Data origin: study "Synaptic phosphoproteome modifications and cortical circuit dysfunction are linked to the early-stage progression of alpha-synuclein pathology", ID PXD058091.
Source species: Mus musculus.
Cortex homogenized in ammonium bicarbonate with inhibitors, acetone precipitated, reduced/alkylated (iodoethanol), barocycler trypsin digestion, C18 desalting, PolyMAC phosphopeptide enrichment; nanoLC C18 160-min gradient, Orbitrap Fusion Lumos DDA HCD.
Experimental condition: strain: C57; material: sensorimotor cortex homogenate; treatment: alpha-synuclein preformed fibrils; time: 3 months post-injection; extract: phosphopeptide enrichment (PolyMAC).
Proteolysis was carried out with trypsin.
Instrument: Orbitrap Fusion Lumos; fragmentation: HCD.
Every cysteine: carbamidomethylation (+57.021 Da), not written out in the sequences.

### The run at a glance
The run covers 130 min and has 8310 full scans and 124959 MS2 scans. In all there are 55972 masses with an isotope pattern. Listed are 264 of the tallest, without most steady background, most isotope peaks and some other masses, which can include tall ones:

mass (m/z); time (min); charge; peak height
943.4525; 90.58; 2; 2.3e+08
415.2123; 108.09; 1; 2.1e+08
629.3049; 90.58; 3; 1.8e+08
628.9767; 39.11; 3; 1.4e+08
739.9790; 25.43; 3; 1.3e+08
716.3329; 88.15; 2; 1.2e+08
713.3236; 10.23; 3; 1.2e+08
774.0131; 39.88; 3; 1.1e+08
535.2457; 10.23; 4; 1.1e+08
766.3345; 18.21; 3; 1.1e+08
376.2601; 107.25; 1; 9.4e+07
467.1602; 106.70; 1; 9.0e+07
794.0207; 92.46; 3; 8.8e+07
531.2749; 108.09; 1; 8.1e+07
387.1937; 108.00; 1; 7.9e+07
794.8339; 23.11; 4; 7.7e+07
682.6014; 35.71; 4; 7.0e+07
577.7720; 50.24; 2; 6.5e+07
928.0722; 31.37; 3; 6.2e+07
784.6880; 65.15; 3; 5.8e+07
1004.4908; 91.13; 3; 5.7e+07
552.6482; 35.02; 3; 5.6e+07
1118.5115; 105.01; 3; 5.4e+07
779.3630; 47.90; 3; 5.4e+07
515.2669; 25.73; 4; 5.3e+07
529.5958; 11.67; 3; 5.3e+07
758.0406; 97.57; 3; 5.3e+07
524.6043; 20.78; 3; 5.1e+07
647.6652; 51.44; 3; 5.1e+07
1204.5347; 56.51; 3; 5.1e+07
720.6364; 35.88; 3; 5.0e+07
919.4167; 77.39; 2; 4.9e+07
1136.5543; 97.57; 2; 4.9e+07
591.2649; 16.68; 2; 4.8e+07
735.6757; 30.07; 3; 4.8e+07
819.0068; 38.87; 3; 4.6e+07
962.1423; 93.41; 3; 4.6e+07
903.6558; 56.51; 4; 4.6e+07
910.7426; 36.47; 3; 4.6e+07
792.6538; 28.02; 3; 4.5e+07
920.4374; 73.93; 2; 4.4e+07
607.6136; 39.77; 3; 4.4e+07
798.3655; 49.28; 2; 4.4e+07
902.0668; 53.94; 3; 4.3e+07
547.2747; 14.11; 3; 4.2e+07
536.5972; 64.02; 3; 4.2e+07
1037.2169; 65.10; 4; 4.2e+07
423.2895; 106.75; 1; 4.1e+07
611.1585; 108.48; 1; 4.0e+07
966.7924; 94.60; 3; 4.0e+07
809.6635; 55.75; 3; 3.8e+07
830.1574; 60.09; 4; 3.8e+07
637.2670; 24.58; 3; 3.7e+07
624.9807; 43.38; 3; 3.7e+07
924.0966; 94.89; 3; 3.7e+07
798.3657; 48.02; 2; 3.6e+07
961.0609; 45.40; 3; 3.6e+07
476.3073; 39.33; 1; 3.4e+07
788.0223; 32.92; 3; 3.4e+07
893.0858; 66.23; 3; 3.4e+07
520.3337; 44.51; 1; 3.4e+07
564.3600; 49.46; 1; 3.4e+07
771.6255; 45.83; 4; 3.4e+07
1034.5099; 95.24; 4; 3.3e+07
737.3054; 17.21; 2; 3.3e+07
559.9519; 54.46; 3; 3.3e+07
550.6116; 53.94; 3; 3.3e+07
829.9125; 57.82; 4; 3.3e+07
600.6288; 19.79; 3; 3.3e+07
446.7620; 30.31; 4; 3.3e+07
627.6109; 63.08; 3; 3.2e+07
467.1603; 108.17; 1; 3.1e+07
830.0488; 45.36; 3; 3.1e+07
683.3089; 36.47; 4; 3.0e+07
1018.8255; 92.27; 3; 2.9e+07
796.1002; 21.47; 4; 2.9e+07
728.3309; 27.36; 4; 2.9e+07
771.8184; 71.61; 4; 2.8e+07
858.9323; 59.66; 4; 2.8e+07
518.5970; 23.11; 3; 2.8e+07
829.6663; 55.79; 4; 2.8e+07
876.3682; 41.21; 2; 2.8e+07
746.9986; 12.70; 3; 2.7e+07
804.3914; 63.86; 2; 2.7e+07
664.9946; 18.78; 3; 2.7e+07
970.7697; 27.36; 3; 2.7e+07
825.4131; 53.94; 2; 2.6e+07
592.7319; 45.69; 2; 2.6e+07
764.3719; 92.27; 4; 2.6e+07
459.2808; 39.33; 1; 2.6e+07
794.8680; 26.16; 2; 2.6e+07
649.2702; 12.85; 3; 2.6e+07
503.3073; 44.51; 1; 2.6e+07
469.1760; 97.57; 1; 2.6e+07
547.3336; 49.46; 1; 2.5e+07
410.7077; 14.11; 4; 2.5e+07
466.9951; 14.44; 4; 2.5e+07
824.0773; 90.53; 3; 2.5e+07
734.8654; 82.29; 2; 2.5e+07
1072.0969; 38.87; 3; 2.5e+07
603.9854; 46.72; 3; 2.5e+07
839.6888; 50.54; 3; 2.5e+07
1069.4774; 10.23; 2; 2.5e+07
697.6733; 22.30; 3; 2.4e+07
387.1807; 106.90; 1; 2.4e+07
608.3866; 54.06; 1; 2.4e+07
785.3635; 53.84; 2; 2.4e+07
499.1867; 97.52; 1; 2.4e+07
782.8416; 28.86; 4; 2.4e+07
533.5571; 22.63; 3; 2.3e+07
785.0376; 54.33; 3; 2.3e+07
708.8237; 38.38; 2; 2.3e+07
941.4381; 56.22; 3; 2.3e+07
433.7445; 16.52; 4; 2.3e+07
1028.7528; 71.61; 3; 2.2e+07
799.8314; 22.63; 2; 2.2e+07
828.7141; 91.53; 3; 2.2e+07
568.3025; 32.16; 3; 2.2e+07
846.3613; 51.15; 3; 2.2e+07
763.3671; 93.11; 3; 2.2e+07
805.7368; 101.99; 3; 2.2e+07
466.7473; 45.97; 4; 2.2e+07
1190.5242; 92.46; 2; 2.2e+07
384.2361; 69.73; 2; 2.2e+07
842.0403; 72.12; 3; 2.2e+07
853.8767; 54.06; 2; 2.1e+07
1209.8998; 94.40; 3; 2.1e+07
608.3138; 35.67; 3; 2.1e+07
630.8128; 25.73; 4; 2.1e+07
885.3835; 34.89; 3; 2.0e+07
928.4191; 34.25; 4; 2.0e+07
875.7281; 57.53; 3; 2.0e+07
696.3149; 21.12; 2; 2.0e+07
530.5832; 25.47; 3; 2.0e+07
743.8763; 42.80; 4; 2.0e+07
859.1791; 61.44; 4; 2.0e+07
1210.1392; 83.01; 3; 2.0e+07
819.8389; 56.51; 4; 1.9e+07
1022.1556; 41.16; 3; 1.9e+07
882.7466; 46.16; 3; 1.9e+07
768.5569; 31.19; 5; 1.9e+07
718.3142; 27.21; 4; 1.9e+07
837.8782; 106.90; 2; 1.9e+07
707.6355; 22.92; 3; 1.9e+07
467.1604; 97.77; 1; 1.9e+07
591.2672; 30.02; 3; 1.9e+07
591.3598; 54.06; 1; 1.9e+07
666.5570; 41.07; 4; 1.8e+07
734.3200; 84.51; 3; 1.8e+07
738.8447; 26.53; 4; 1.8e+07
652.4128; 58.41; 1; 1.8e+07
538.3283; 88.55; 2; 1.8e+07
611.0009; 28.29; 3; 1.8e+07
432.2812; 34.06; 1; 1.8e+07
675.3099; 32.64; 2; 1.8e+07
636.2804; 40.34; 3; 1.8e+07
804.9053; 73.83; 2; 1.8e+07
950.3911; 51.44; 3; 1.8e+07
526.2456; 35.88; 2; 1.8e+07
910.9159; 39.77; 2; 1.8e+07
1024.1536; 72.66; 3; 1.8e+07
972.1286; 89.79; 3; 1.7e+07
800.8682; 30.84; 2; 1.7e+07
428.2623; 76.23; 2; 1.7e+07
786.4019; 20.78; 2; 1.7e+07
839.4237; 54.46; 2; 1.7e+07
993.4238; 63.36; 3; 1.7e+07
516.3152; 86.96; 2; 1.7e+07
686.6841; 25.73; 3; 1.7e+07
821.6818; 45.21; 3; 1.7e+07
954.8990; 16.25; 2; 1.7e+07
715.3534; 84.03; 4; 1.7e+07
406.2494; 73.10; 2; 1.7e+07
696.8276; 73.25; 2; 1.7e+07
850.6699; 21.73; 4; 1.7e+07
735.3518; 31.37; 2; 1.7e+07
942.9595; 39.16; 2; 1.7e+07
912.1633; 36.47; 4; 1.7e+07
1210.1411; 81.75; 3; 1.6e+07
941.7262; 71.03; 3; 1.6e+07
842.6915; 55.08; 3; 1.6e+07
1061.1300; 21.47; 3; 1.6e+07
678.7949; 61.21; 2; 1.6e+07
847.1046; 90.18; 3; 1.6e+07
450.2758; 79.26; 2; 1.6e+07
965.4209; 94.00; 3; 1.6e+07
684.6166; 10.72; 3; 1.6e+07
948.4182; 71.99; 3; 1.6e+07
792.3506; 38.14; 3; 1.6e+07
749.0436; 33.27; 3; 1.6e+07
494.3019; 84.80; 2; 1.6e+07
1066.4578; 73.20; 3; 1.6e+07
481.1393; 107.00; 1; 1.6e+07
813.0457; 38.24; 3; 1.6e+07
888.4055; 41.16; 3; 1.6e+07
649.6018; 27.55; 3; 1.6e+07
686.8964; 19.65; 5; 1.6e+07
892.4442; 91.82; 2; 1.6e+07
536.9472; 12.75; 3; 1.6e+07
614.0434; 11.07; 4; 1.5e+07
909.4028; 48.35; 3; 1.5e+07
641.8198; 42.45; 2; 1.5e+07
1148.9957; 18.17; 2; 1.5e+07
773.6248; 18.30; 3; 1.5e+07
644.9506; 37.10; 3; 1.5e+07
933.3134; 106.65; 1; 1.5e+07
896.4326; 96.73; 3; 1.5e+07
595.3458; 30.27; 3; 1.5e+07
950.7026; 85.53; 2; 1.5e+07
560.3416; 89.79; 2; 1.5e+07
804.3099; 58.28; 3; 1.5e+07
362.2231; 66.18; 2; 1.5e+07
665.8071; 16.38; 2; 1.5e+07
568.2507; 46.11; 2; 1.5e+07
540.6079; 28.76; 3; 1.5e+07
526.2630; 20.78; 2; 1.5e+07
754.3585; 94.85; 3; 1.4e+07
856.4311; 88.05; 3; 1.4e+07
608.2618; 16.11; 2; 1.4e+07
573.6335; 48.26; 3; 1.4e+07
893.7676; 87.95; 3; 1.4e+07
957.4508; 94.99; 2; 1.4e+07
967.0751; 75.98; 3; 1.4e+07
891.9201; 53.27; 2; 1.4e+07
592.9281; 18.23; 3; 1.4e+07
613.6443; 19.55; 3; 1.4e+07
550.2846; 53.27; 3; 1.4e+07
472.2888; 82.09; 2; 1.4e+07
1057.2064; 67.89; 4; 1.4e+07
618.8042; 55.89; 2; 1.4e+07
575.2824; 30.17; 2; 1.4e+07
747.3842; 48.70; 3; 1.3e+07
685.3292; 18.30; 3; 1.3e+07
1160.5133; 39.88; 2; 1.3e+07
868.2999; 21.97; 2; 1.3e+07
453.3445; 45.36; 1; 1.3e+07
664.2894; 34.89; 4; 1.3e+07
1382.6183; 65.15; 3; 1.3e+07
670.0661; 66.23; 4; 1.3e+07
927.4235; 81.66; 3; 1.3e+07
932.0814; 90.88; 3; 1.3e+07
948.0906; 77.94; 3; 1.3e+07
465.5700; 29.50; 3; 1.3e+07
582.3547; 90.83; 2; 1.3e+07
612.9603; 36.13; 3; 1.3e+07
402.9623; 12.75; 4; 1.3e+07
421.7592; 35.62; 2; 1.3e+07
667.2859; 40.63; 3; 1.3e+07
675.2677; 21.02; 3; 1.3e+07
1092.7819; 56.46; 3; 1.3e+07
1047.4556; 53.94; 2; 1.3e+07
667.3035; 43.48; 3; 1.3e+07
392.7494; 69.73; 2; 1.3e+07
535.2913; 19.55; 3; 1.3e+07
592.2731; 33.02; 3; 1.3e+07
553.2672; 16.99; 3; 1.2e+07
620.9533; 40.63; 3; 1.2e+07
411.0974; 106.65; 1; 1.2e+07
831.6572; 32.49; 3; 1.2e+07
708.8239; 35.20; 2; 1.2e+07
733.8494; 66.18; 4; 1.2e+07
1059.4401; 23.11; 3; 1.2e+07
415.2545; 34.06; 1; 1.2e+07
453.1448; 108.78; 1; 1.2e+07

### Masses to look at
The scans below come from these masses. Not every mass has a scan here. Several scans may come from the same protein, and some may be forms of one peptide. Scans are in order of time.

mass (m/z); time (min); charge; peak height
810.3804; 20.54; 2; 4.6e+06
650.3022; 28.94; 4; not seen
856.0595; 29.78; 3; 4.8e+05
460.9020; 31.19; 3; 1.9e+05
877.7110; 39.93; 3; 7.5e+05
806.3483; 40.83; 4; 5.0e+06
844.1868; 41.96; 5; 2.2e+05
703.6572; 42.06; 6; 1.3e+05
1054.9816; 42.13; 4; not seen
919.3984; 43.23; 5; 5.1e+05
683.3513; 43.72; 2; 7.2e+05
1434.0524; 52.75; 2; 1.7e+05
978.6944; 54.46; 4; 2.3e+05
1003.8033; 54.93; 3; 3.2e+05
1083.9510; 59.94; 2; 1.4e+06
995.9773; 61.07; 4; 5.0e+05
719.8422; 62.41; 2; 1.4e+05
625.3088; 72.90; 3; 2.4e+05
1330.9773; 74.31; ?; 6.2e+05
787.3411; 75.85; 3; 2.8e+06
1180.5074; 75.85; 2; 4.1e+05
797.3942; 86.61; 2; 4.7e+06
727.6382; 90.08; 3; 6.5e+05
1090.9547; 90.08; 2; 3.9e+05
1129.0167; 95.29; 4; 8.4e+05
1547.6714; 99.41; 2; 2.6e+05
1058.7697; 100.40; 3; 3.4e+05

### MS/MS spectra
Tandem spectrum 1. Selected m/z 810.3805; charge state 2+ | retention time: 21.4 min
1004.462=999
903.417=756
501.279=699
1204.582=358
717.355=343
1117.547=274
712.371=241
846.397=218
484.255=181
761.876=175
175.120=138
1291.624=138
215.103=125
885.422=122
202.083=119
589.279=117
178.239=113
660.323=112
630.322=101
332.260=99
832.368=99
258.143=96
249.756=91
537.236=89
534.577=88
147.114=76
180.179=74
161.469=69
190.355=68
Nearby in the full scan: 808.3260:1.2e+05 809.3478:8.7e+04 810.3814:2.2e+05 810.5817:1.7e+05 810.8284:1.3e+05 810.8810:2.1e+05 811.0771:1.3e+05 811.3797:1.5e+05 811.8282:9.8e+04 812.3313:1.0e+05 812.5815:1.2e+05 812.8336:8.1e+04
Assignments: 175.120 -> y1 | 202.083 -> int NS | 215.103 -> b2 | 484.255 -> y4-NH3 | 501.279 -> y4 | 630.322 -> y5 | 846.397 -> y7 | 903.417 -> b9 | 1004.462 -> y9 | 1117.547 -> y10 | 1204.582 -> y11 | 1291.624 -> y12
Candidate: VDNSSLTGESEPQTR
Reliability: 99%
From: Sodium/potassium-transporting ATPase subunit alpha-3 (Atp1a3, Q6PIC6) (or a close relative)

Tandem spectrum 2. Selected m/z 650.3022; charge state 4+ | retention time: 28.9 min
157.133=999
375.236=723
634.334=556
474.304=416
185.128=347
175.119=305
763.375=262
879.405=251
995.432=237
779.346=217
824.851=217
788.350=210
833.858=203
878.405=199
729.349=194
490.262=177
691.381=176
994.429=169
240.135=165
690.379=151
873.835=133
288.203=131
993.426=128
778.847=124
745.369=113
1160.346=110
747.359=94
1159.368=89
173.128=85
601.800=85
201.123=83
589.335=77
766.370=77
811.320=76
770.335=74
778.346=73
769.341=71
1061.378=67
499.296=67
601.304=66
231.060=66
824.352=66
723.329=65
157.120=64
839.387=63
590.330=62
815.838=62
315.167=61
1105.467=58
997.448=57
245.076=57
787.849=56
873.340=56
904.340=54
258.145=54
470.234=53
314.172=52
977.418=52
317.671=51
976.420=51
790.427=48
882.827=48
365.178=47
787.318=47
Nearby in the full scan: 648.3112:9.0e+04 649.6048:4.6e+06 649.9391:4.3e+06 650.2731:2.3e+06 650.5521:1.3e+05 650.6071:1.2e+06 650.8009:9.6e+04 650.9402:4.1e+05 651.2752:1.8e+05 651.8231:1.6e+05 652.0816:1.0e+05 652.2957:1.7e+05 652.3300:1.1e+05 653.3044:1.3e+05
Assignments: 175.119 -> y1 | 288.203 -> y2 | 314.172 -> int AIE | 315.167 -> int EKG | 317.671 -> y5++ | 375.236 -> y3 | 474.304 -> y4 | 634.334 -> y5 | 729.349 -> b13-H2O++ | 745.369 -> y6-H2O | 763.375 -> y6 | 770.335 -> b20+++ | 878.405 -> y7 | 879.405 -> y7 13C | 993.426 -> y8 | 994.429 -> y8 13C | 995.432 -> y8 13C2
Candidate: SHSYVRAIEKGCSQDDECVSLR picked at isotope +2
Reliability: 80%
Other possibilities: SHSYVRAIEKGCSQ(deam)DDECVSLR picked at isotope +1 (10%)
The 1 Da shift has two readings: isotope or deamidation.
From: Disks large-associated protein 1 (Dlgap1, Q9D415)

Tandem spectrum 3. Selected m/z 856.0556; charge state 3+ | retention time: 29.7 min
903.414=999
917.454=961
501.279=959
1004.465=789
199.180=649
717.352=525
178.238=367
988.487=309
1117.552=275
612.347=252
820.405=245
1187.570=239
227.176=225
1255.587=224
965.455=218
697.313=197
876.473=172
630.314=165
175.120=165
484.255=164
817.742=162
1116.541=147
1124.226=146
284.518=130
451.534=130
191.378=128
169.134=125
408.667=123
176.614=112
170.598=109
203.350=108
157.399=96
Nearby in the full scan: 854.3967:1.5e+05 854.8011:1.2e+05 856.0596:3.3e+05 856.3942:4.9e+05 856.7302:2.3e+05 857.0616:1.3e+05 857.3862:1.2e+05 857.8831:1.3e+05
Assignments: 175.120 -> y1 | 199.180 -> a2 | 227.176 -> b2 | 484.255 -> y4-NH3 | 501.279 -> y4 | 630.314 -> y5 | 717.352 -> y6 | 903.414 -> y8 | 1004.465 -> y9 | 1117.552 -> y10
Candidate: IIS(ph)AHGCKVDNSSLTGESEPQTR
Reliability: 35%
Other possibilities: IISAHGCKVDNSS(ph)LTGESEPQTR (30%); IISAHGCKVDNS(ph)SLTGESEPQTR (25%)
Positional isomers that this scan does not fully resolve.
From: Sodium/potassium-transporting ATPase subunit alpha-3 (Atp1a3, Q6PIC6)

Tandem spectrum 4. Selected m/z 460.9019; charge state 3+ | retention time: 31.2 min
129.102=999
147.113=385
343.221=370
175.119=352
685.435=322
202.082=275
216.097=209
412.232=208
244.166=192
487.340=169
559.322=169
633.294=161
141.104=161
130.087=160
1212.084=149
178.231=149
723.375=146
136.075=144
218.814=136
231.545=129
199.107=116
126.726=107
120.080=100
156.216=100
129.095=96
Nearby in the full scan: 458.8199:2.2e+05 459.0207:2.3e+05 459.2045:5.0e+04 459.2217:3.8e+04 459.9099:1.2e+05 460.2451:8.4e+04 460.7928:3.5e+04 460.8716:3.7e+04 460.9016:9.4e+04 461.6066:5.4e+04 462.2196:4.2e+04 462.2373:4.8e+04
Assignments: 175.119 -> y1 | 216.097 -> b2 | 343.221 -> y6++ | 487.340 -> y4 | 685.435 -> y6
Candidate: SQS(ph)VVDPTALKR
Reliability: 85%
Other possibilities: S(ph)QSVVDPTALKR (5%)
Positional isomers that this scan does not fully resolve.
From: Clavesin-2 (Clvs2, Q8BG92)

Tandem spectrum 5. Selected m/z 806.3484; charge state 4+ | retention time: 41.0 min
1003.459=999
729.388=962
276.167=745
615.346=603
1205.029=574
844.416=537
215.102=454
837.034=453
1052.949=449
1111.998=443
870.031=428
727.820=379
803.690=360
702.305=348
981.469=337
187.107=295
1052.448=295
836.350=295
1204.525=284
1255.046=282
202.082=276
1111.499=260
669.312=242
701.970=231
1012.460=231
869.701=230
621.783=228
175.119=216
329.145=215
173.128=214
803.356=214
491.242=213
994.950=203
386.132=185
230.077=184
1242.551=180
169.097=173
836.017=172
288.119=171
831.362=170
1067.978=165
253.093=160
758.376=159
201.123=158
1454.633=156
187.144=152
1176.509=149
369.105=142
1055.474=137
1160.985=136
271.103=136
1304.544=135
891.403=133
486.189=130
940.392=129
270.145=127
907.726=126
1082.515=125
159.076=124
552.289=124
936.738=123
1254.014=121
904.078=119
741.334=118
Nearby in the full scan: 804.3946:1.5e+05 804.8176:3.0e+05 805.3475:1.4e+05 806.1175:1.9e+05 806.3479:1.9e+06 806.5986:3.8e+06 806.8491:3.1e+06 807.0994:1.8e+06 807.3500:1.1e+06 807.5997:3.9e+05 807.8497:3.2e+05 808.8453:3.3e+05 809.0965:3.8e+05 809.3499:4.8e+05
Assignments: 159.076 -> int TG | 173.128 -> int SL-CO | 175.119 -> y1 | 187.107 -> a2 | 201.123 -> int SL | 202.082 -> int NS | 215.102 -> b2 | 230.077 -> int DN | 253.093 -> int HD | 276.167 -> y2 | 288.119 -> int TGE | 329.145 -> b3 | 491.242 -> y8++ | 615.346 -> y5 | 621.783 -> y10++ | 701.970 -> y17+++ | 702.305 -> y17+++ 13C | 727.820 -> y12++ | 729.388 -> y6 | 836.017 -> y21+++ | 836.350 -> y21+++ 13C | 844.416 -> y7 | 869.701 -> y22+++ | 870.031 -> y22+++ 13C | 981.469 -> y8 | 1003.459 -> y17-H3PO4++ | 1052.448 -> y17++ | 1052.949 -> y17++ 13C | 1067.978 -> y18-H3PO4++ | 1082.515 -> y9 | 1111.499 -> y19-H3PO4++ | 1111.998 -> y19-H3PO4++ 13C | 1204.525 -> y21-H3PO4++ | 1205.029 -> y21-H3PO4++ 13C | 1242.551 -> y10 | 1255.046 -> y22-H3PO4++ | 1454.633 -> y12
Candidate: VDNSSLTGESEPQTRS(ph)PDCTHDNPLETR
Reliability: 80%
Other possibilities: VDNSSLTGESEPQT(ph)RSPDCTHDNPLETR (15%)
Positional isomers that this scan does not fully resolve.
From: Sodium/potassium-transporting ATPase subunit alpha-3 (Atp1a3, Q6PIC6)

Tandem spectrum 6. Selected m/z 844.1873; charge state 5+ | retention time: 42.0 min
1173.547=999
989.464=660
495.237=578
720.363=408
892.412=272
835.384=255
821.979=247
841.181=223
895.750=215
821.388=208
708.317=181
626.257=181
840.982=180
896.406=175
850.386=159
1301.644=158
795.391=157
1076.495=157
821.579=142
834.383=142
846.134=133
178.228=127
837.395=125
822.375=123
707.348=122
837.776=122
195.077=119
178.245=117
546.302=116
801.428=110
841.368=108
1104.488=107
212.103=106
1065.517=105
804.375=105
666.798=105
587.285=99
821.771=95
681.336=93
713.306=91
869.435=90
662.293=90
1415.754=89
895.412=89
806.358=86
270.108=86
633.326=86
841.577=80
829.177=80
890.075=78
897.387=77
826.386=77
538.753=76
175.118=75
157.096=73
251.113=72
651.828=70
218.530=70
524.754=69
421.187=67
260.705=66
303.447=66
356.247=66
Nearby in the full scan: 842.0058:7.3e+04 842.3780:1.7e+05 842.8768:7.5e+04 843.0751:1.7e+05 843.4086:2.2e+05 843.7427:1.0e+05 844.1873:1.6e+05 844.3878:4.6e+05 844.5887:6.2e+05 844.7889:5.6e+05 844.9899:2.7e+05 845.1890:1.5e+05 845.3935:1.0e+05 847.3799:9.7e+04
Assignments: 175.118 -> y1 | 195.077 -> b2-NH3 | 212.103 -> b2 | 251.113 -> b3-H2O | 270.108 -> int PGD | 495.237 -> y10++ | 524.754 -> b10-NH3++ | 538.753 -> y11++ | 546.302 -> y5 | 587.285 -> y12++ | 626.257 -> int PFHED | 633.326 -> y6 | 708.317 -> b7 | 720.363 -> y7 | 804.375 -> b8-NH3 | 821.388 -> b8 | 835.384 -> y8 | 869.435 -> y17++ | 892.412 -> y9 | 895.412 -> y26+++ | 895.750 -> y26+++ 13C | 989.464 -> y10 | 1065.517 -> b10 | 1076.495 -> y11 | 1173.547 -> y12 | 1301.644 -> y13
Candidate: NPGSTNHIPFHEDSPCGSQNSSEHSVIKPSPGDSSGNLSR
Reliability: 90%
From: WD repeat-containing protein 47 (Wdr47, Q8CGF6)

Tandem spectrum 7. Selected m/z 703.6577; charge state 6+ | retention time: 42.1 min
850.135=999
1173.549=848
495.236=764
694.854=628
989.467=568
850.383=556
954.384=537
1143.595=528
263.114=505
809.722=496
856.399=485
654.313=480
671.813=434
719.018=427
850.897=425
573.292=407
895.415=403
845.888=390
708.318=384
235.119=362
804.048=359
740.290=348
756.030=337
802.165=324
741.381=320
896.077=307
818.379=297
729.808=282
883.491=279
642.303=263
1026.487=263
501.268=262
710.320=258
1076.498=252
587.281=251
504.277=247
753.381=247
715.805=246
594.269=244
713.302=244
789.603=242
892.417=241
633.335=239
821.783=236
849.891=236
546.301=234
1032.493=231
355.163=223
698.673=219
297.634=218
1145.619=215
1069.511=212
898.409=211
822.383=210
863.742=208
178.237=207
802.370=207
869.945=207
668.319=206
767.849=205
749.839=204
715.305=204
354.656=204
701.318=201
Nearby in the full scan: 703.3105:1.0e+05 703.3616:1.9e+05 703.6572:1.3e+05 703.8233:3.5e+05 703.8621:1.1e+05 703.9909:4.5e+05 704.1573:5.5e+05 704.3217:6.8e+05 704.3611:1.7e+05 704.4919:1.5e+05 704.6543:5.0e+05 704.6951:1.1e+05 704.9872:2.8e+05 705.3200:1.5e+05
Same neutral mass as scan 6, at another charge and at about the same time. Shared peaks include that scan's y6, y9, y10, y10++, y11, y12, y12++ and y26+++.
Assignments: 354.656 -> b7++ | 495.236 -> y10++ | 546.301 -> y5 | 587.281 -> y12++ | 633.335 -> y6 | 715.305 -> b13-NH3++ | 715.805 -> b13-NH3++ 13C | 719.018 -> y21+++ | 809.722 -> y24+++ | 892.417 -> y9 | 895.415 -> y26+++ | 989.467 -> y10 | 1069.511 -> y21-NH3++ | 1076.498 -> y11 | 1173.549 -> y12
Candidate: NPGSTNHIPFHEDSPCGSQNSSEHSVIKPSPGDSSGNLSR
Reliability: 90%
From: WD repeat-containing protein 47 (Wdr47, Q8CGF6)

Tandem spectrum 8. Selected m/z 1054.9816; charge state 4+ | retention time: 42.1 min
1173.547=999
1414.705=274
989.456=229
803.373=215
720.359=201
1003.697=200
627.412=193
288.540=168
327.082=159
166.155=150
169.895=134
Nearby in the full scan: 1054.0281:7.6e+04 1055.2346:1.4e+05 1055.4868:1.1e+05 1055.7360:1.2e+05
Same neutral mass as scan 6, in a different charge state and at about the same time. The peaks in common include that scan's y7, y10 and y12.
Assignments: 720.359 -> y7 | 803.373 -> b8-H2O | 989.456 -> y10 | 1173.547 -> y12 | 1414.705 -> y14
Candidate: NPGSTNHIPFHEDSPCGSQNSSEHSVIKPSPGDSSGNLSR
Reliability: 60%
From: WD repeat-containing protein 47 (Wdr47, Q8CGF6), if the peptide is right

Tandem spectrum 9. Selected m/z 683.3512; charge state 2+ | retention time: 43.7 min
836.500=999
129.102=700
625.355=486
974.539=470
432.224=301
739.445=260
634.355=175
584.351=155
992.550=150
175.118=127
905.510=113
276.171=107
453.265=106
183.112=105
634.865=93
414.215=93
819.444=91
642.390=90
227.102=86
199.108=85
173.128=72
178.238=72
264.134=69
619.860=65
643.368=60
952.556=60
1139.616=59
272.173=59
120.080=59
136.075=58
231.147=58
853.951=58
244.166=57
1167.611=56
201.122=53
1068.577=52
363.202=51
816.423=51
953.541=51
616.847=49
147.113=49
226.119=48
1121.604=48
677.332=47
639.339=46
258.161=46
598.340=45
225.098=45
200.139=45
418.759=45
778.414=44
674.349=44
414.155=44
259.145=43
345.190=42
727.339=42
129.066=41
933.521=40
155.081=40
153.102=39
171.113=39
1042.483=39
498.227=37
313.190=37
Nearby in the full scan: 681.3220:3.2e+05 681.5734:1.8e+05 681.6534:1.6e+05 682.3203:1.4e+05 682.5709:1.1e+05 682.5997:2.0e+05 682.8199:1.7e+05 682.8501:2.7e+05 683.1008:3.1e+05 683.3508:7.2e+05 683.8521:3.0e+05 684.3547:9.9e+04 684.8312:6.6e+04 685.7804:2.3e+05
Assignments: 120.080 -> immonium F | 171.113 -> int AV | 175.118 -> y1 | 258.161 -> b2-H2O | 259.145 -> b2-NH3 | 276.171 -> b2 | 313.190 -> y6-NH3++ | 345.190 -> b3-H2O | 363.202 -> b3 | 432.224 -> b4-H3PO4 | 453.265 -> y9-H3PO4++ | 634.355 -> precursor-H3PO4++ | 642.390 -> y6 | 674.349 -> precursor-H2O++ | 739.445 -> y7 | 836.500 -> y8 | 905.510 -> y9-H3PO4 | 992.550 -> y10-H3PO4 | 1139.616 -> y11-H3PO4
Candidate: KFSS(ph)PPPLAVSR
Reliability: 99%
From: Ras-specific guanine nucleotide-releasing factor 2 (Rasgrf2, P70392)

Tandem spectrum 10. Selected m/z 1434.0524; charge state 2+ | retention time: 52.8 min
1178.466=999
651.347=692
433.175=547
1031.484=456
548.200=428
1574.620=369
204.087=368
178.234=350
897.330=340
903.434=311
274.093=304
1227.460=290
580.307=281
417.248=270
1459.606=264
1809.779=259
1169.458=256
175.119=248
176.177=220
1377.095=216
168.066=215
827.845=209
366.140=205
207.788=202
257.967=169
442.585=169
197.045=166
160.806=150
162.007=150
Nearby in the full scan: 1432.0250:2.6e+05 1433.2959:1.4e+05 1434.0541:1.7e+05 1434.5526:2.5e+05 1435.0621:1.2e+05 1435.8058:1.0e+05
Assignments: 175.119 -> y1 | 417.248 -> y3 | 433.175 -> int PGYD | 548.200 -> int PGYDD | 580.307 -> y4 | 651.347 -> y5 | 903.434 -> y7 | 1031.484 -> y8 | 1178.466 -> b11-NH3 | 1227.460 -> y20++ | 1459.606 -> y12-H3PO4
Candidate: EGINPGYDDYADS(ph)DEDQHDAYLER
Reliability: 90%
From: FACT complex subunit SSRP1 (Ssrp1, Q08943)

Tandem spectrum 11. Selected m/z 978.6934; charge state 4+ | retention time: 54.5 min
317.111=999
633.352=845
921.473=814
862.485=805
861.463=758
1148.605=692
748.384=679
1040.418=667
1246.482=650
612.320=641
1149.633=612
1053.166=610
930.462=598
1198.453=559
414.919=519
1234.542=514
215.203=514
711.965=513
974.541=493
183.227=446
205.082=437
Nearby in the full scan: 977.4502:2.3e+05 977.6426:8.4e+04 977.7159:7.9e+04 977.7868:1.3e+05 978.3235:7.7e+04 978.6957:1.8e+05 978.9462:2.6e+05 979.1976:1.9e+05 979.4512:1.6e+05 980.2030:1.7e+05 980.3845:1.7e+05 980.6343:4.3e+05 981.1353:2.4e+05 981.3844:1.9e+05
Assignments: 317.111 -> b3 | 633.352 -> y6 | 748.384 -> y7 | 861.463 -> y8 | 974.541 -> y9 | 1148.605 -> y11
Candidate: DSNMPDSRDDQQQGASLGTSQDNSQTSSLIDGQTLSK
Reliability: 60%
From: Long-chain-fatty-acid--CoA ligase ACSBG1 (Acsbg1, Q99PU5), if the peptide is right

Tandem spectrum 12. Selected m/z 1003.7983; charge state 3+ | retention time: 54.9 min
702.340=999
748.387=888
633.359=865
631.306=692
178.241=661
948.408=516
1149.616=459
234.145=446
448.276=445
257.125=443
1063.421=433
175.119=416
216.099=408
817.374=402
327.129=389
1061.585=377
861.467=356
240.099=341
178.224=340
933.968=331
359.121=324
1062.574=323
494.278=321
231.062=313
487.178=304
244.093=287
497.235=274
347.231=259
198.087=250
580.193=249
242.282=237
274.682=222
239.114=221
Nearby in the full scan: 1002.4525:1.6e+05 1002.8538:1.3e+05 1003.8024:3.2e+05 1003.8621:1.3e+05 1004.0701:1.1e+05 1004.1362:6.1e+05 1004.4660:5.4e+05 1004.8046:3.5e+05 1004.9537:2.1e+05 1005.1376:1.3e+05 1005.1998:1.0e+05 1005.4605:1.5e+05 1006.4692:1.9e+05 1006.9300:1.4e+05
Assignments: 198.087 -> int GAS-H2O | 216.099 -> int GAS | 231.062 -> b2 | 234.145 -> y2 | 257.125 -> int QGA | 347.231 -> y3 | 359.121 -> b3 | 448.276 -> y4 | 487.178 -> b4 | 633.359 -> y6 | 748.387 -> y7 | 861.467 -> y8 | 1061.585 -> y10
Candidate: DDQQQGASLGTSQDNSQTSSLIDGQTLSK
Reliability: 90%
From: Long-chain-fatty-acid--CoA ligase ACSBG1 (Acsbg1, Q99PU5)

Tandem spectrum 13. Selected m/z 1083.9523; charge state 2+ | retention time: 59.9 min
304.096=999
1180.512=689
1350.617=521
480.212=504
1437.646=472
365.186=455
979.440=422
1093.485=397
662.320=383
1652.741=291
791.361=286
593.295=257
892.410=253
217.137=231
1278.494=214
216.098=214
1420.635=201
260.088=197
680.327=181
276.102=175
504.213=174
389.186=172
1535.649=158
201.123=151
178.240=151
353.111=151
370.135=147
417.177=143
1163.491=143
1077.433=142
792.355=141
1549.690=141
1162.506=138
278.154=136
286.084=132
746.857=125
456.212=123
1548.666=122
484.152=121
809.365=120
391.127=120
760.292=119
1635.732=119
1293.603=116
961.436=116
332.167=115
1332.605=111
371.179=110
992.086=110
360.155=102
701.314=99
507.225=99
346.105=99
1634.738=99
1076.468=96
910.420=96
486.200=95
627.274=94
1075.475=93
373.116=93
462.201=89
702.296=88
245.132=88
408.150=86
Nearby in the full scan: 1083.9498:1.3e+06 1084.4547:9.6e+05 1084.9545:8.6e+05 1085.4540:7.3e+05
Assignments: 201.123 -> int IS | 216.098 -> int SQ | 217.137 -> int MI-CO | 245.132 -> int MI | 276.102 -> a3 | 278.154 -> y2 | 286.084 -> b3-H2O | 304.096 -> b3 | 332.167 -> int MIS | 365.186 -> y3 | 389.186 -> a4 | 417.177 -> b4 | 462.201 -> y4-H2O | 480.212 -> y4 | 486.200 -> b5-H2O | 504.213 -> b5 | 593.295 -> y5 | 662.320 -> y6-H2O | 680.327 -> y6 | 791.361 -> y7-H2O | 809.365 -> y7 | 892.410 -> y8-H2O | 910.420 -> y8 | 979.440 -> y9-H3PO4 | 1093.485 -> y10-H3PO4 | 1180.512 -> y11-H3PO4 | 1278.494 -> y11 | 1293.603 -> y12-H3PO4 | 1350.617 -> y13-H3PO4 | 1437.646 -> y14-H3PO4 | 1652.741 -> y16-H3PO4
Candidate: GDMISQSGLSNS(ph)TESLDSMK
Reliability: 45%
Other possibilities: GDMISQSGLSNSTES(ph)LDSMK (30%); GDMISQSGLSNST(ph)ESLDSMK (20%)
Positional isomers that this scan does not fully resolve.
From: Disks large-associated protein 1 (Dlgap1, Q9D415)

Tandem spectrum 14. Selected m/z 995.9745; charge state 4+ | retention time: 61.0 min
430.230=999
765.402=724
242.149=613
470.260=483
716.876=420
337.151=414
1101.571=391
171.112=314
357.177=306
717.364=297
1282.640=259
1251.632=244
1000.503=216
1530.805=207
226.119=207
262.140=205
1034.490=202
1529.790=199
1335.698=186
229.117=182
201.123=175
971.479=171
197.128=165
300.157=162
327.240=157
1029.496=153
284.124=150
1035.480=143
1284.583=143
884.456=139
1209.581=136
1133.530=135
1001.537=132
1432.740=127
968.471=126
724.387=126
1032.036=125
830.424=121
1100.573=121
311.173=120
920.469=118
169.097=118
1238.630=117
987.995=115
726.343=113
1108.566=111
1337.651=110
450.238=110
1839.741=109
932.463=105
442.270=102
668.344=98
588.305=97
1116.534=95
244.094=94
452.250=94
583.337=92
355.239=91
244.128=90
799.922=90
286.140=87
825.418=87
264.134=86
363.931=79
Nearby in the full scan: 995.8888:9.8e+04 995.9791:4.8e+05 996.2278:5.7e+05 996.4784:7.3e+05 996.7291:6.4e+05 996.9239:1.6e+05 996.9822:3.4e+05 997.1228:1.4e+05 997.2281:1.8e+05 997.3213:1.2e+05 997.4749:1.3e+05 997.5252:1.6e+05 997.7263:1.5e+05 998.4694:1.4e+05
Assignments: 169.097 -> int PA | 171.112 -> b2 | 201.123 -> int LD-CO | 229.117 -> int LD | 242.149 -> b3 | 244.128 -> y2-H2O | 262.140 -> y2 | 284.124 -> int PAD | 286.140 -> y6-NH3++ | 300.157 -> int ALD | 327.240 -> a4 | 355.239 -> b4 | 357.177 -> int GALD | 430.230 -> y4 | 452.250 -> b5-H2O | 470.260 -> b5 | 583.337 -> b6 | 588.305 -> y6 | 668.344 -> y13++ | 716.876 -> y14++ | 765.402 -> y15++ | 799.922 -> y16-H3PO4++ | 830.424 -> y8 | 968.471 -> y19++ | 971.479 -> precursor-H3PO4++++ | 1101.571 -> y11 | 1133.530 -> y34+++ | 1238.630 -> y12 | 1335.698 -> y13 | 1432.740 -> y14 | 1529.790 -> y15 | 1530.805 -> y15 13C
Candidate: IGALDLTNSSSSSSPTTTTHSPAAS(ph)PPPHTAVLESAPADK
Reliability: 50%
Other possibilities: IGALDLTNSSSSSS(ph)PTTTTHSPAASPPPHTAVLESAPADK (10%); IGALDLTNSSSSSSPTTTTHS(ph)PAASPPPHTAVLESAPADK (5%)
Positional isomers that this scan does not fully resolve.
From: Ras-specific guanine nucleotide-releasing factor 2 (Rasgrf2, P70392), if the peptide is right

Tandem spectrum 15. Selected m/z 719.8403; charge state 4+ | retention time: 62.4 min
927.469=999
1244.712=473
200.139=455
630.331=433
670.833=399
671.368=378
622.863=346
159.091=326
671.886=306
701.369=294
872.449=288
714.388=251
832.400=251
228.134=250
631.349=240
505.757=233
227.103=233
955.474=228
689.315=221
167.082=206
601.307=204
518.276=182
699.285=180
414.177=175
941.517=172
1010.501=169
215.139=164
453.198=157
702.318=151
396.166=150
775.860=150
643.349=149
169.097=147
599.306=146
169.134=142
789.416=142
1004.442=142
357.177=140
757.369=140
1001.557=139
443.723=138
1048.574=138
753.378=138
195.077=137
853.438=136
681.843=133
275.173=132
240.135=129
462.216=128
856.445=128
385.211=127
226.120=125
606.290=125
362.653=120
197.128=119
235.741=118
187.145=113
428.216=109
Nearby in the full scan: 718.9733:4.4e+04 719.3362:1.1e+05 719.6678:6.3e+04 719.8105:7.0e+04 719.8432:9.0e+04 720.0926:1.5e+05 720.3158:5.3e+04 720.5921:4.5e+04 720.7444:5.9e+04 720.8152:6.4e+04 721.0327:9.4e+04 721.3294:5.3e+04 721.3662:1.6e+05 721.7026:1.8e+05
Assignments: 200.139 -> a2 | 228.134 -> b2 | 357.177 -> b3 | 428.216 -> b4 | 518.276 -> y4 | 631.349 -> y5 | 714.388 -> y6-H2O | 757.369 -> b7 | 789.416 -> y7 | 832.400 -> y15-H3PO4++ | 853.438 -> b8-NH3 | 872.449 -> y8-H2O | 927.469 -> b9 | 1001.557 -> y9-NH3
Candidate: NLEAVETLGSTSTICS(ph)DKTGTLTQNR
Reliability: 20%
Other possibilities: NLEAVETLGSTS(ph)TICSDKTGTLTQNR (20%); NLEAVETLGSTST(ph)ICSDKTGTLTQNR (15%); NLEAVETLGSTSTICSDKT(ph)GTLTQNR (15%)
Positional isomers that this scan does not fully resolve.
From: Sodium/potassium-transporting ATPase subunit alpha-3 (Atp1a3, Q6PIC6) (or a close relative), if the peptide is right

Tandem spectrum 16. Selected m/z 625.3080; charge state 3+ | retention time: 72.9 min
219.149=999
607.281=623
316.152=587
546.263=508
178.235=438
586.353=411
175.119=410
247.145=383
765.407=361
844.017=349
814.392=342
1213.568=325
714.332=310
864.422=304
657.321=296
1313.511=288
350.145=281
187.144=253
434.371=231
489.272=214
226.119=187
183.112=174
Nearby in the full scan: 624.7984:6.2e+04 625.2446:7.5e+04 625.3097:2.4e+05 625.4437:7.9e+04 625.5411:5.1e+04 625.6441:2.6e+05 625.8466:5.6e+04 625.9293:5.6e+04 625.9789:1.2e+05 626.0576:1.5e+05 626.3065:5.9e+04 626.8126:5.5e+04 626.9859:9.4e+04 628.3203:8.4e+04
Assignments: 219.149 -> a2 | 247.145 -> b2 | 316.152 -> int SLD | 350.145 -> int PDH | 586.353 -> y6 | 607.281 -> y11++ | 714.332 -> y13++ | 765.407 -> y15-H3PO4++ | 814.392 -> y15++ | 864.422 -> y8 | 1213.568 -> y11
Candidate: VFSLDVPDHPT(ph)PTGLAK
Reliability: 90%
From: Protein phosphatase 1 regulatory subunit 29 (Elfn2, Q68FM6)

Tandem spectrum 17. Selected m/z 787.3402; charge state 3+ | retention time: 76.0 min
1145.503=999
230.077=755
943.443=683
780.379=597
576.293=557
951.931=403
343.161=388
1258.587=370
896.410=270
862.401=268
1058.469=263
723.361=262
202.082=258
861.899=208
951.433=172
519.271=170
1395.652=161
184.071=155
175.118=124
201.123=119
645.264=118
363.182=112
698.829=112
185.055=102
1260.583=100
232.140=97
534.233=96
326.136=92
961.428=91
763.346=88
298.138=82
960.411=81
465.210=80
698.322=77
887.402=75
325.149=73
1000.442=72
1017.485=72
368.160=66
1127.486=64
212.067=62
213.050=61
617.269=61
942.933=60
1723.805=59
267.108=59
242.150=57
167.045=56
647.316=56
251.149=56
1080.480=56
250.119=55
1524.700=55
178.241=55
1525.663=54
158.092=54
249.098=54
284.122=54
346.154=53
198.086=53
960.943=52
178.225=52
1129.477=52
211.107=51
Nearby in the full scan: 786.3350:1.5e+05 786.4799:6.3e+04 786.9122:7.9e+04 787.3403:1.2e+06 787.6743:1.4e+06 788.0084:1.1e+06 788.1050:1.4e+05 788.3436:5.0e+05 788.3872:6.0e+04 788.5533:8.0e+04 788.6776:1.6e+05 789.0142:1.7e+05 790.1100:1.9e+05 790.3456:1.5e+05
Assignments: 158.092 -> y1-NH3 | 175.118 -> y1 | 201.123 -> int IS | 202.082 -> a2 | 212.067 -> b2-H2O | 213.050 -> b2-NH3 | 230.077 -> b2 | 232.140 -> y2 | 242.150 -> int LQ | 249.098 -> int EH-H2O | 251.149 -> int HI | 267.108 -> int EH | 325.149 -> b3-H2O | 326.136 -> b3-NH3 | 343.161 -> b3 | 346.154 -> y3-NH3 | 363.182 -> y3 | 368.160 -> int YGF | 465.210 -> int PTEH | 519.271 -> y5 | 576.293 -> y6 | 698.322 -> y13++ | 698.829 -> y13++ 13C | 723.361 -> y7 | 763.346 -> y8-NH3 | 780.379 -> y8 | 861.899 -> y16++ | 862.401 -> y16++ 13C | 896.410 -> y17-H3PO4++ | 943.443 -> y9 | 1058.469 -> y10 | 1127.486 -> y11-H2O | 1145.503 -> y11 | 1258.587 -> y12 | 1395.652 -> y13 | 1524.700 -> y14
Candidate: NDLQS(ph)PTEHISDYGFGGVMGR
Reliability: 99%
From: SLIT-ROBO Rho GTPase-activating protein 3 (Srgap3, Q812A2)

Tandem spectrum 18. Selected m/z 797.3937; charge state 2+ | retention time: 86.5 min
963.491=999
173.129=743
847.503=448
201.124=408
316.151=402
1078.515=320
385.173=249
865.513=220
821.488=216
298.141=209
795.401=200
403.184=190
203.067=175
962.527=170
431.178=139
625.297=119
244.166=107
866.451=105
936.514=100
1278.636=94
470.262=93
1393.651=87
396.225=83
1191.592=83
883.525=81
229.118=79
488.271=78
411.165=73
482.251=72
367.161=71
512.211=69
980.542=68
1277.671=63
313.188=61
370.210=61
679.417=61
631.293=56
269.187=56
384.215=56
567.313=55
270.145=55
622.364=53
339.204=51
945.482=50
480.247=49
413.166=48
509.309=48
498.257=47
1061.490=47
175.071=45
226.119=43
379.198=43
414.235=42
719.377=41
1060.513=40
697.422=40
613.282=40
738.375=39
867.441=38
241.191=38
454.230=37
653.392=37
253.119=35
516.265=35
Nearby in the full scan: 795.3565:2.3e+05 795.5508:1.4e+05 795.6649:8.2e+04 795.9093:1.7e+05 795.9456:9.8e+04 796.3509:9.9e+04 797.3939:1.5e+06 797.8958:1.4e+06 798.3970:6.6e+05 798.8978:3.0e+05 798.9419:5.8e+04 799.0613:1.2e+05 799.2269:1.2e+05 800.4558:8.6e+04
Assignments: 173.129 -> a2 | 175.071 -> int DS-CO | 201.124 -> b2 | 203.067 -> int DS | 226.119 -> int PAG | 229.118 -> int LD | 244.166 -> y2 | 298.141 -> b3-H2O | 313.188 -> y3-H3PO4 | 316.151 -> b3 | 339.204 -> int PAGL | 385.173 -> b4-H2O | 403.184 -> b4 | 411.165 -> y3 | 414.235 -> y4-H3PO4 | 431.178 -> int DSLD | 482.251 -> y9++ | 488.271 -> a5 | 498.257 -> b5-H2O | 512.211 -> y4 | 516.265 -> b5 | 613.282 -> b6-H2O | 625.297 -> y5 | 631.293 -> b6 | 697.422 -> y7-H3PO4 | 738.375 -> y6 | 795.401 -> y7 | 865.513 -> y9-H3PO4 | 866.451 -> y8 | 945.482 -> y9-H2O | 963.491 -> y9 | 980.542 -> y10-H3PO4 | 1060.513 -> y10-H2O | 1061.490 -> y10-NH3 | 1078.515 -> y10 | 1191.592 -> y11 | 1278.636 -> y12 | 1393.651 -> y13
Candidate: SLDSLDPAGLLTS(ph)PK
Reliability: 99%
From: Disks large-associated protein 1 (Dlgap1, Q9D415)

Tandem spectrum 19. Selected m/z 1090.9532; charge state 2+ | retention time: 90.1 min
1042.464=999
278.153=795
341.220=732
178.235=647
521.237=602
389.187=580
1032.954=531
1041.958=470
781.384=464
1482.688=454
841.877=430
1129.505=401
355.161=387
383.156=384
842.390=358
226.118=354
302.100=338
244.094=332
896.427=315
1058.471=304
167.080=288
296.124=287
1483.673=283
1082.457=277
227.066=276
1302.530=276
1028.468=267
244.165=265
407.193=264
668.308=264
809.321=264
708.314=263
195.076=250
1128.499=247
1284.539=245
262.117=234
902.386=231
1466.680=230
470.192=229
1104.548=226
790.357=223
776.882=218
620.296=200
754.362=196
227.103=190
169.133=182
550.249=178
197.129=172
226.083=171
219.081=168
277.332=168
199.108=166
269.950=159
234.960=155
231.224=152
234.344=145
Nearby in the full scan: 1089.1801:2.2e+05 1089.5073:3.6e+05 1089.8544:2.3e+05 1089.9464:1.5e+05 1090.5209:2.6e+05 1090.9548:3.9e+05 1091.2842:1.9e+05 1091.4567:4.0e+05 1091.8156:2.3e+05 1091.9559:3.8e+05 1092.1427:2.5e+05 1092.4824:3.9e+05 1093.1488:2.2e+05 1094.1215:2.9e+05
Assignments: 227.066 -> b2-H2O | 278.153 -> y2 | 302.100 -> b3 | 383.156 -> b4-H2O | 389.187 -> y3-H2O | 407.193 -> y3 | 521.237 -> y4 | 620.296 -> y10-NH3++ | 668.308 -> y5 | 708.314 -> b13-H3PO4++ | 781.384 -> y6 | 841.877 -> y14-H3PO4++ | 896.427 -> y7 | 1041.958 -> precursor-H3PO4++ | 1042.464 -> precursor-H3PO4++ 13C | 1082.457 -> precursor-NH3++ | 1128.499 -> y9 | 1302.530 -> b12-H3PO4 | 1482.688 -> y12
Candidate: EDGVMS(ph)PEKTMDIFNEMK
Reliability: 99%
From: Reticulon-4 (Rtn4, Q99P72)

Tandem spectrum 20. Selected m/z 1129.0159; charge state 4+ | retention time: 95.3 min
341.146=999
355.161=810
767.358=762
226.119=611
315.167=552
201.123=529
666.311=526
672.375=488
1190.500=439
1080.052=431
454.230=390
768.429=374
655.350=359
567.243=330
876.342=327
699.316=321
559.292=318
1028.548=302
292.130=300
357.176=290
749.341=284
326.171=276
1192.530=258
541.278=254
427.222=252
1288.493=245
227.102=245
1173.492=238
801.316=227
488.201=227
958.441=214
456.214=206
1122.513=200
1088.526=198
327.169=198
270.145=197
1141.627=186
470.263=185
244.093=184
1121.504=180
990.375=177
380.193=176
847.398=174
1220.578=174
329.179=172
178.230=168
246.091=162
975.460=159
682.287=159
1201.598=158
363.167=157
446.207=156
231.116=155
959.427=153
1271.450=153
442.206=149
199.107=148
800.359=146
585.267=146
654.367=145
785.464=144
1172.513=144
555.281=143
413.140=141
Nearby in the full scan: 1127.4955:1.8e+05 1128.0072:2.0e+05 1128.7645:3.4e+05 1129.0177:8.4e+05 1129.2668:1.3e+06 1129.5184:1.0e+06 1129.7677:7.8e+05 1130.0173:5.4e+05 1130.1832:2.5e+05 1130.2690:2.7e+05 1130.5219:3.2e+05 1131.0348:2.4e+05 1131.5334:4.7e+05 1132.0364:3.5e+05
Assignments: 201.123 -> y2-H3PO4 | 231.116 -> b2 | 315.167 -> y3-H3PO4 | 326.171 -> int PEV | 327.169 -> int TPQ | 341.146 -> int PQD | 355.161 -> int PQE | 357.176 -> int IQD | 413.140 -> y3 | 427.222 -> int PEVT | 446.207 -> b4 | 454.230 -> int PQEV | 470.263 -> int LIQD | 488.201 -> int PTSSD | 541.278 -> b5-H2O | 559.292 -> b5 | 567.243 -> int PQDPE | 585.267 -> int PQEVM | 654.367 -> b6-H2O | 655.350 -> b6-NH3 | 666.311 -> int PQDPEV | 672.375 -> b6 | 699.316 -> int PQEVMN | 768.429 -> b7-NH3 | 785.464 -> b7 | 1028.548 -> b9 | 1141.627 -> b10 | 1190.500 -> y11-H3PO4 | 1271.450 -> y11-NH3 | 1288.493 -> y11
Candidate: VMNTLLIQDIYQQQAPQDPEVTPQEVMNPTSSDCVENS(ph)L picked at isotope +1
Reliability: 80%
From: Isoform 2 of Interactor protein for cytohesin exchange factors 1 (Ipcef1, Q5DU31-2) (or a close relative), if the peptide is right

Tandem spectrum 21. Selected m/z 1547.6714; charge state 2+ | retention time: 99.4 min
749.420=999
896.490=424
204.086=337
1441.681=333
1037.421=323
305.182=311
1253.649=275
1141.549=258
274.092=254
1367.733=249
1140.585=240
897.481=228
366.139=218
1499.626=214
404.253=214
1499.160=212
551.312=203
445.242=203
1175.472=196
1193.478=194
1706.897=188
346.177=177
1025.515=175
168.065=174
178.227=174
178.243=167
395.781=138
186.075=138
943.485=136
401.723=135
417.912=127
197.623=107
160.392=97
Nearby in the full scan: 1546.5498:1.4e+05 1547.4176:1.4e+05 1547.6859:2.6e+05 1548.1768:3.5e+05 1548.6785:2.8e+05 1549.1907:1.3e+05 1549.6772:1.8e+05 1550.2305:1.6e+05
Assignments: 305.182 -> y3 | 346.177 -> int FPT | 404.253 -> y4 | 445.242 -> int PTFV | 551.312 -> y5 | 749.420 -> y7 | 896.490 -> y8 | 1025.515 -> y9 | 1037.421 -> b9-H3PO4 | 1253.649 -> y11
Candidate: MKES(ph)ETFSDSS(ph)PIEIIDEFPTFVSAK
Reliability: 25%
Other possibilities: MKESETFS(ph)DSS(ph)PIEIIDEFPTFVSAK (20%); MKESET(ph)FSDSS(ph)PIEIIDEFPTFVSAK (10%); MKES(ph)ETFSDS(ph)SPIEIIDEFPTFVSAK (10%)
Positional isomers that this scan does not fully resolve.
From: Reticulon-4 (Rtn4, Q99P72), if the peptide is right

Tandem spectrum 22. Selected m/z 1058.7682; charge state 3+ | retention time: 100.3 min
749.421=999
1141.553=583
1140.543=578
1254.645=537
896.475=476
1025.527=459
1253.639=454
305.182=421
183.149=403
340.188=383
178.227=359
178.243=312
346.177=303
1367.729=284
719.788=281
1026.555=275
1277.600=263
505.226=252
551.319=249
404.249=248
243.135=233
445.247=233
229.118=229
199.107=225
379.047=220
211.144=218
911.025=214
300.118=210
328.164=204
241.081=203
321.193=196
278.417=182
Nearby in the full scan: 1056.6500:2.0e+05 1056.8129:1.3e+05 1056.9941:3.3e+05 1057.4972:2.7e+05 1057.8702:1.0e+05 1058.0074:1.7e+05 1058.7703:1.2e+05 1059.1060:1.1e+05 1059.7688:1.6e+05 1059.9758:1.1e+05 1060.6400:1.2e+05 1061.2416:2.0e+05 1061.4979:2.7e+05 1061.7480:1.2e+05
Assignments: 305.182 -> y3 | 328.164 -> int FPT-H2O | 340.188 -> int PIE | 346.177 -> int FPT | 404.249 -> y4 | 505.226 -> int IDEF | 551.319 -> y5 | 749.421 -> y7 | 896.475 -> y8 | 1025.527 -> y9 | 1140.543 -> y10 | 1141.553 -> y10 13C | 1253.639 -> y11 | 1254.645 -> y11 13C
Candidate: MKES(ph)ETFSDS(ph)S(ph)PIEIIDEFPTFVSAK
Reliability: 15%
Other possibilities: MKESETFS(ph)DS(ph)S(ph)PIEIIDEFPTFVSAK (15%); MKES(ph)ETFS(ph)DSS(ph)PIEIIDEFPTFVSAK (15%); MKESET(ph)FSDS(ph)S(ph)PIEIIDEFPTFVSAK (10%)
Positional isomers that this scan does not fully resolve.
From: Reticulon-4 (Rtn4, Q99P72), if the peptide is right

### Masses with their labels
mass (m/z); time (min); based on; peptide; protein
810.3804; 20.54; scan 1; VDNSSLTGESEPQTR; Atp1a3 (or a close relative)
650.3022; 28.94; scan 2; SHSYVRAIEKGCSQDDECVSLR picked at isotope +2 (uncertain); Dlgap1
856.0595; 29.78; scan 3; IIS(ph)AHGCKVDNSSLTGESEPQTR (site uncertain); Atp1a3
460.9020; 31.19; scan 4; SQS(ph)VVDPTALKR (site uncertain); Clvs2
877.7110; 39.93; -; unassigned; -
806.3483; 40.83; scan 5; VDNSSLTGESEPQTRS(ph)PDCTHDNPLETR (site uncertain); Atp1a3
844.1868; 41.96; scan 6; NPGSTNHIPFHEDSPCGSQNSSEHSVIKPSPGDSSGNLSR; Wdr47
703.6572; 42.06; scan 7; NPGSTNHIPFHEDSPCGSQNSSEHSVIKPSPGDSSGNLSR; Wdr47
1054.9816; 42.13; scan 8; NPGSTNHIPFHEDSPCGSQNSSEHSVIKPSPGDSSGNLSR (uncertain); Wdr47, if the peptide is right
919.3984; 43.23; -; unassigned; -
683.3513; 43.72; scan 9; KFSS(ph)PPPLAVSR; Rasgrf2
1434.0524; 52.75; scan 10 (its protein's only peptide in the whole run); EGINPGYDDYADS(ph)DEDQHDAYLER; Ssrp1 (rests on one peptide)
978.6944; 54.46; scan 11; DSNMPDSRDDQQQGASLGTSQDNSQTSSLIDGQTLSK (uncertain); Acsbg1, if the peptide is right
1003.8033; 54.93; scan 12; DDQQQGASLGTSQDNSQTSSLIDGQTLSK; Acsbg1
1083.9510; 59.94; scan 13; GDMISQSGLSNS(ph)TESLDSMK (site uncertain); Dlgap1
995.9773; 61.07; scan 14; IGALDLTNSSSSSSPTTTTHSPAAS(ph)PPPHTAVLESAPADK (uncertain); Rasgrf2, if the peptide is right
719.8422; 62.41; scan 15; NLEAVETLGSTSTICS(ph)DKTGTLTQNR (only a guess); Atp1a3 (or a close relative), if the peptide is right
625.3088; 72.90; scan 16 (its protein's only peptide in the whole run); VFSLDVPDHPT(ph)PTGLAK; Elfn2 (rests on one peptide)
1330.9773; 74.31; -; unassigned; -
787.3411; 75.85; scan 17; NDLQS(ph)PTEHISDYGFGGVMGR; Srgap3
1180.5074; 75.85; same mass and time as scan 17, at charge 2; NDLQS(ph)PTEHISDYGFGGVMGR; Srgap3
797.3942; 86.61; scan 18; SLDSLDPAGLLTS(ph)PK; Dlgap1
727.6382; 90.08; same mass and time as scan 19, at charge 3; EDGVMS(ph)PEKTMDIFNEMK; Rtn4
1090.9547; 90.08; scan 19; EDGVMS(ph)PEKTMDIFNEMK; Rtn4
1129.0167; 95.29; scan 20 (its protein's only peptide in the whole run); VMNTLLIQDIYQQQAPQDPEVTPQEVMNPTSSDCVENS(ph)L picked at isotope +1 (uncertain); Ipcef1 (or a close relative), if the peptide is right (rests on one peptide)
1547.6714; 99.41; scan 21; MKES(ph)ETFSDSS(ph)PIEIIDEFPTFVSAK (only a guess); Rtn4, if the peptide is right
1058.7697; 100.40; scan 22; MKES(ph)ETFSDS(ph)S(ph)PIEIIDEFPTFVSAK (only a guess); Rtn4, if the peptide is right

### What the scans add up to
- Scans 1, 3 and 5: 3 peptides of Sodium/potassium-transporting ATPase subunit alpha-3 (Atp1a3, Q6PIC6). These scans cover residues 195-230 of its 1013 residues. 1 of the peptides could also come from a close relative. Scan 15 may belong here too.
- Scans 2, 13 and 18: 3 peptides of Disks large-associated protein 1 (Dlgap1, Q9D415). These scans cover residues 425-439, 497-518 and 594-613 of its 992 residues.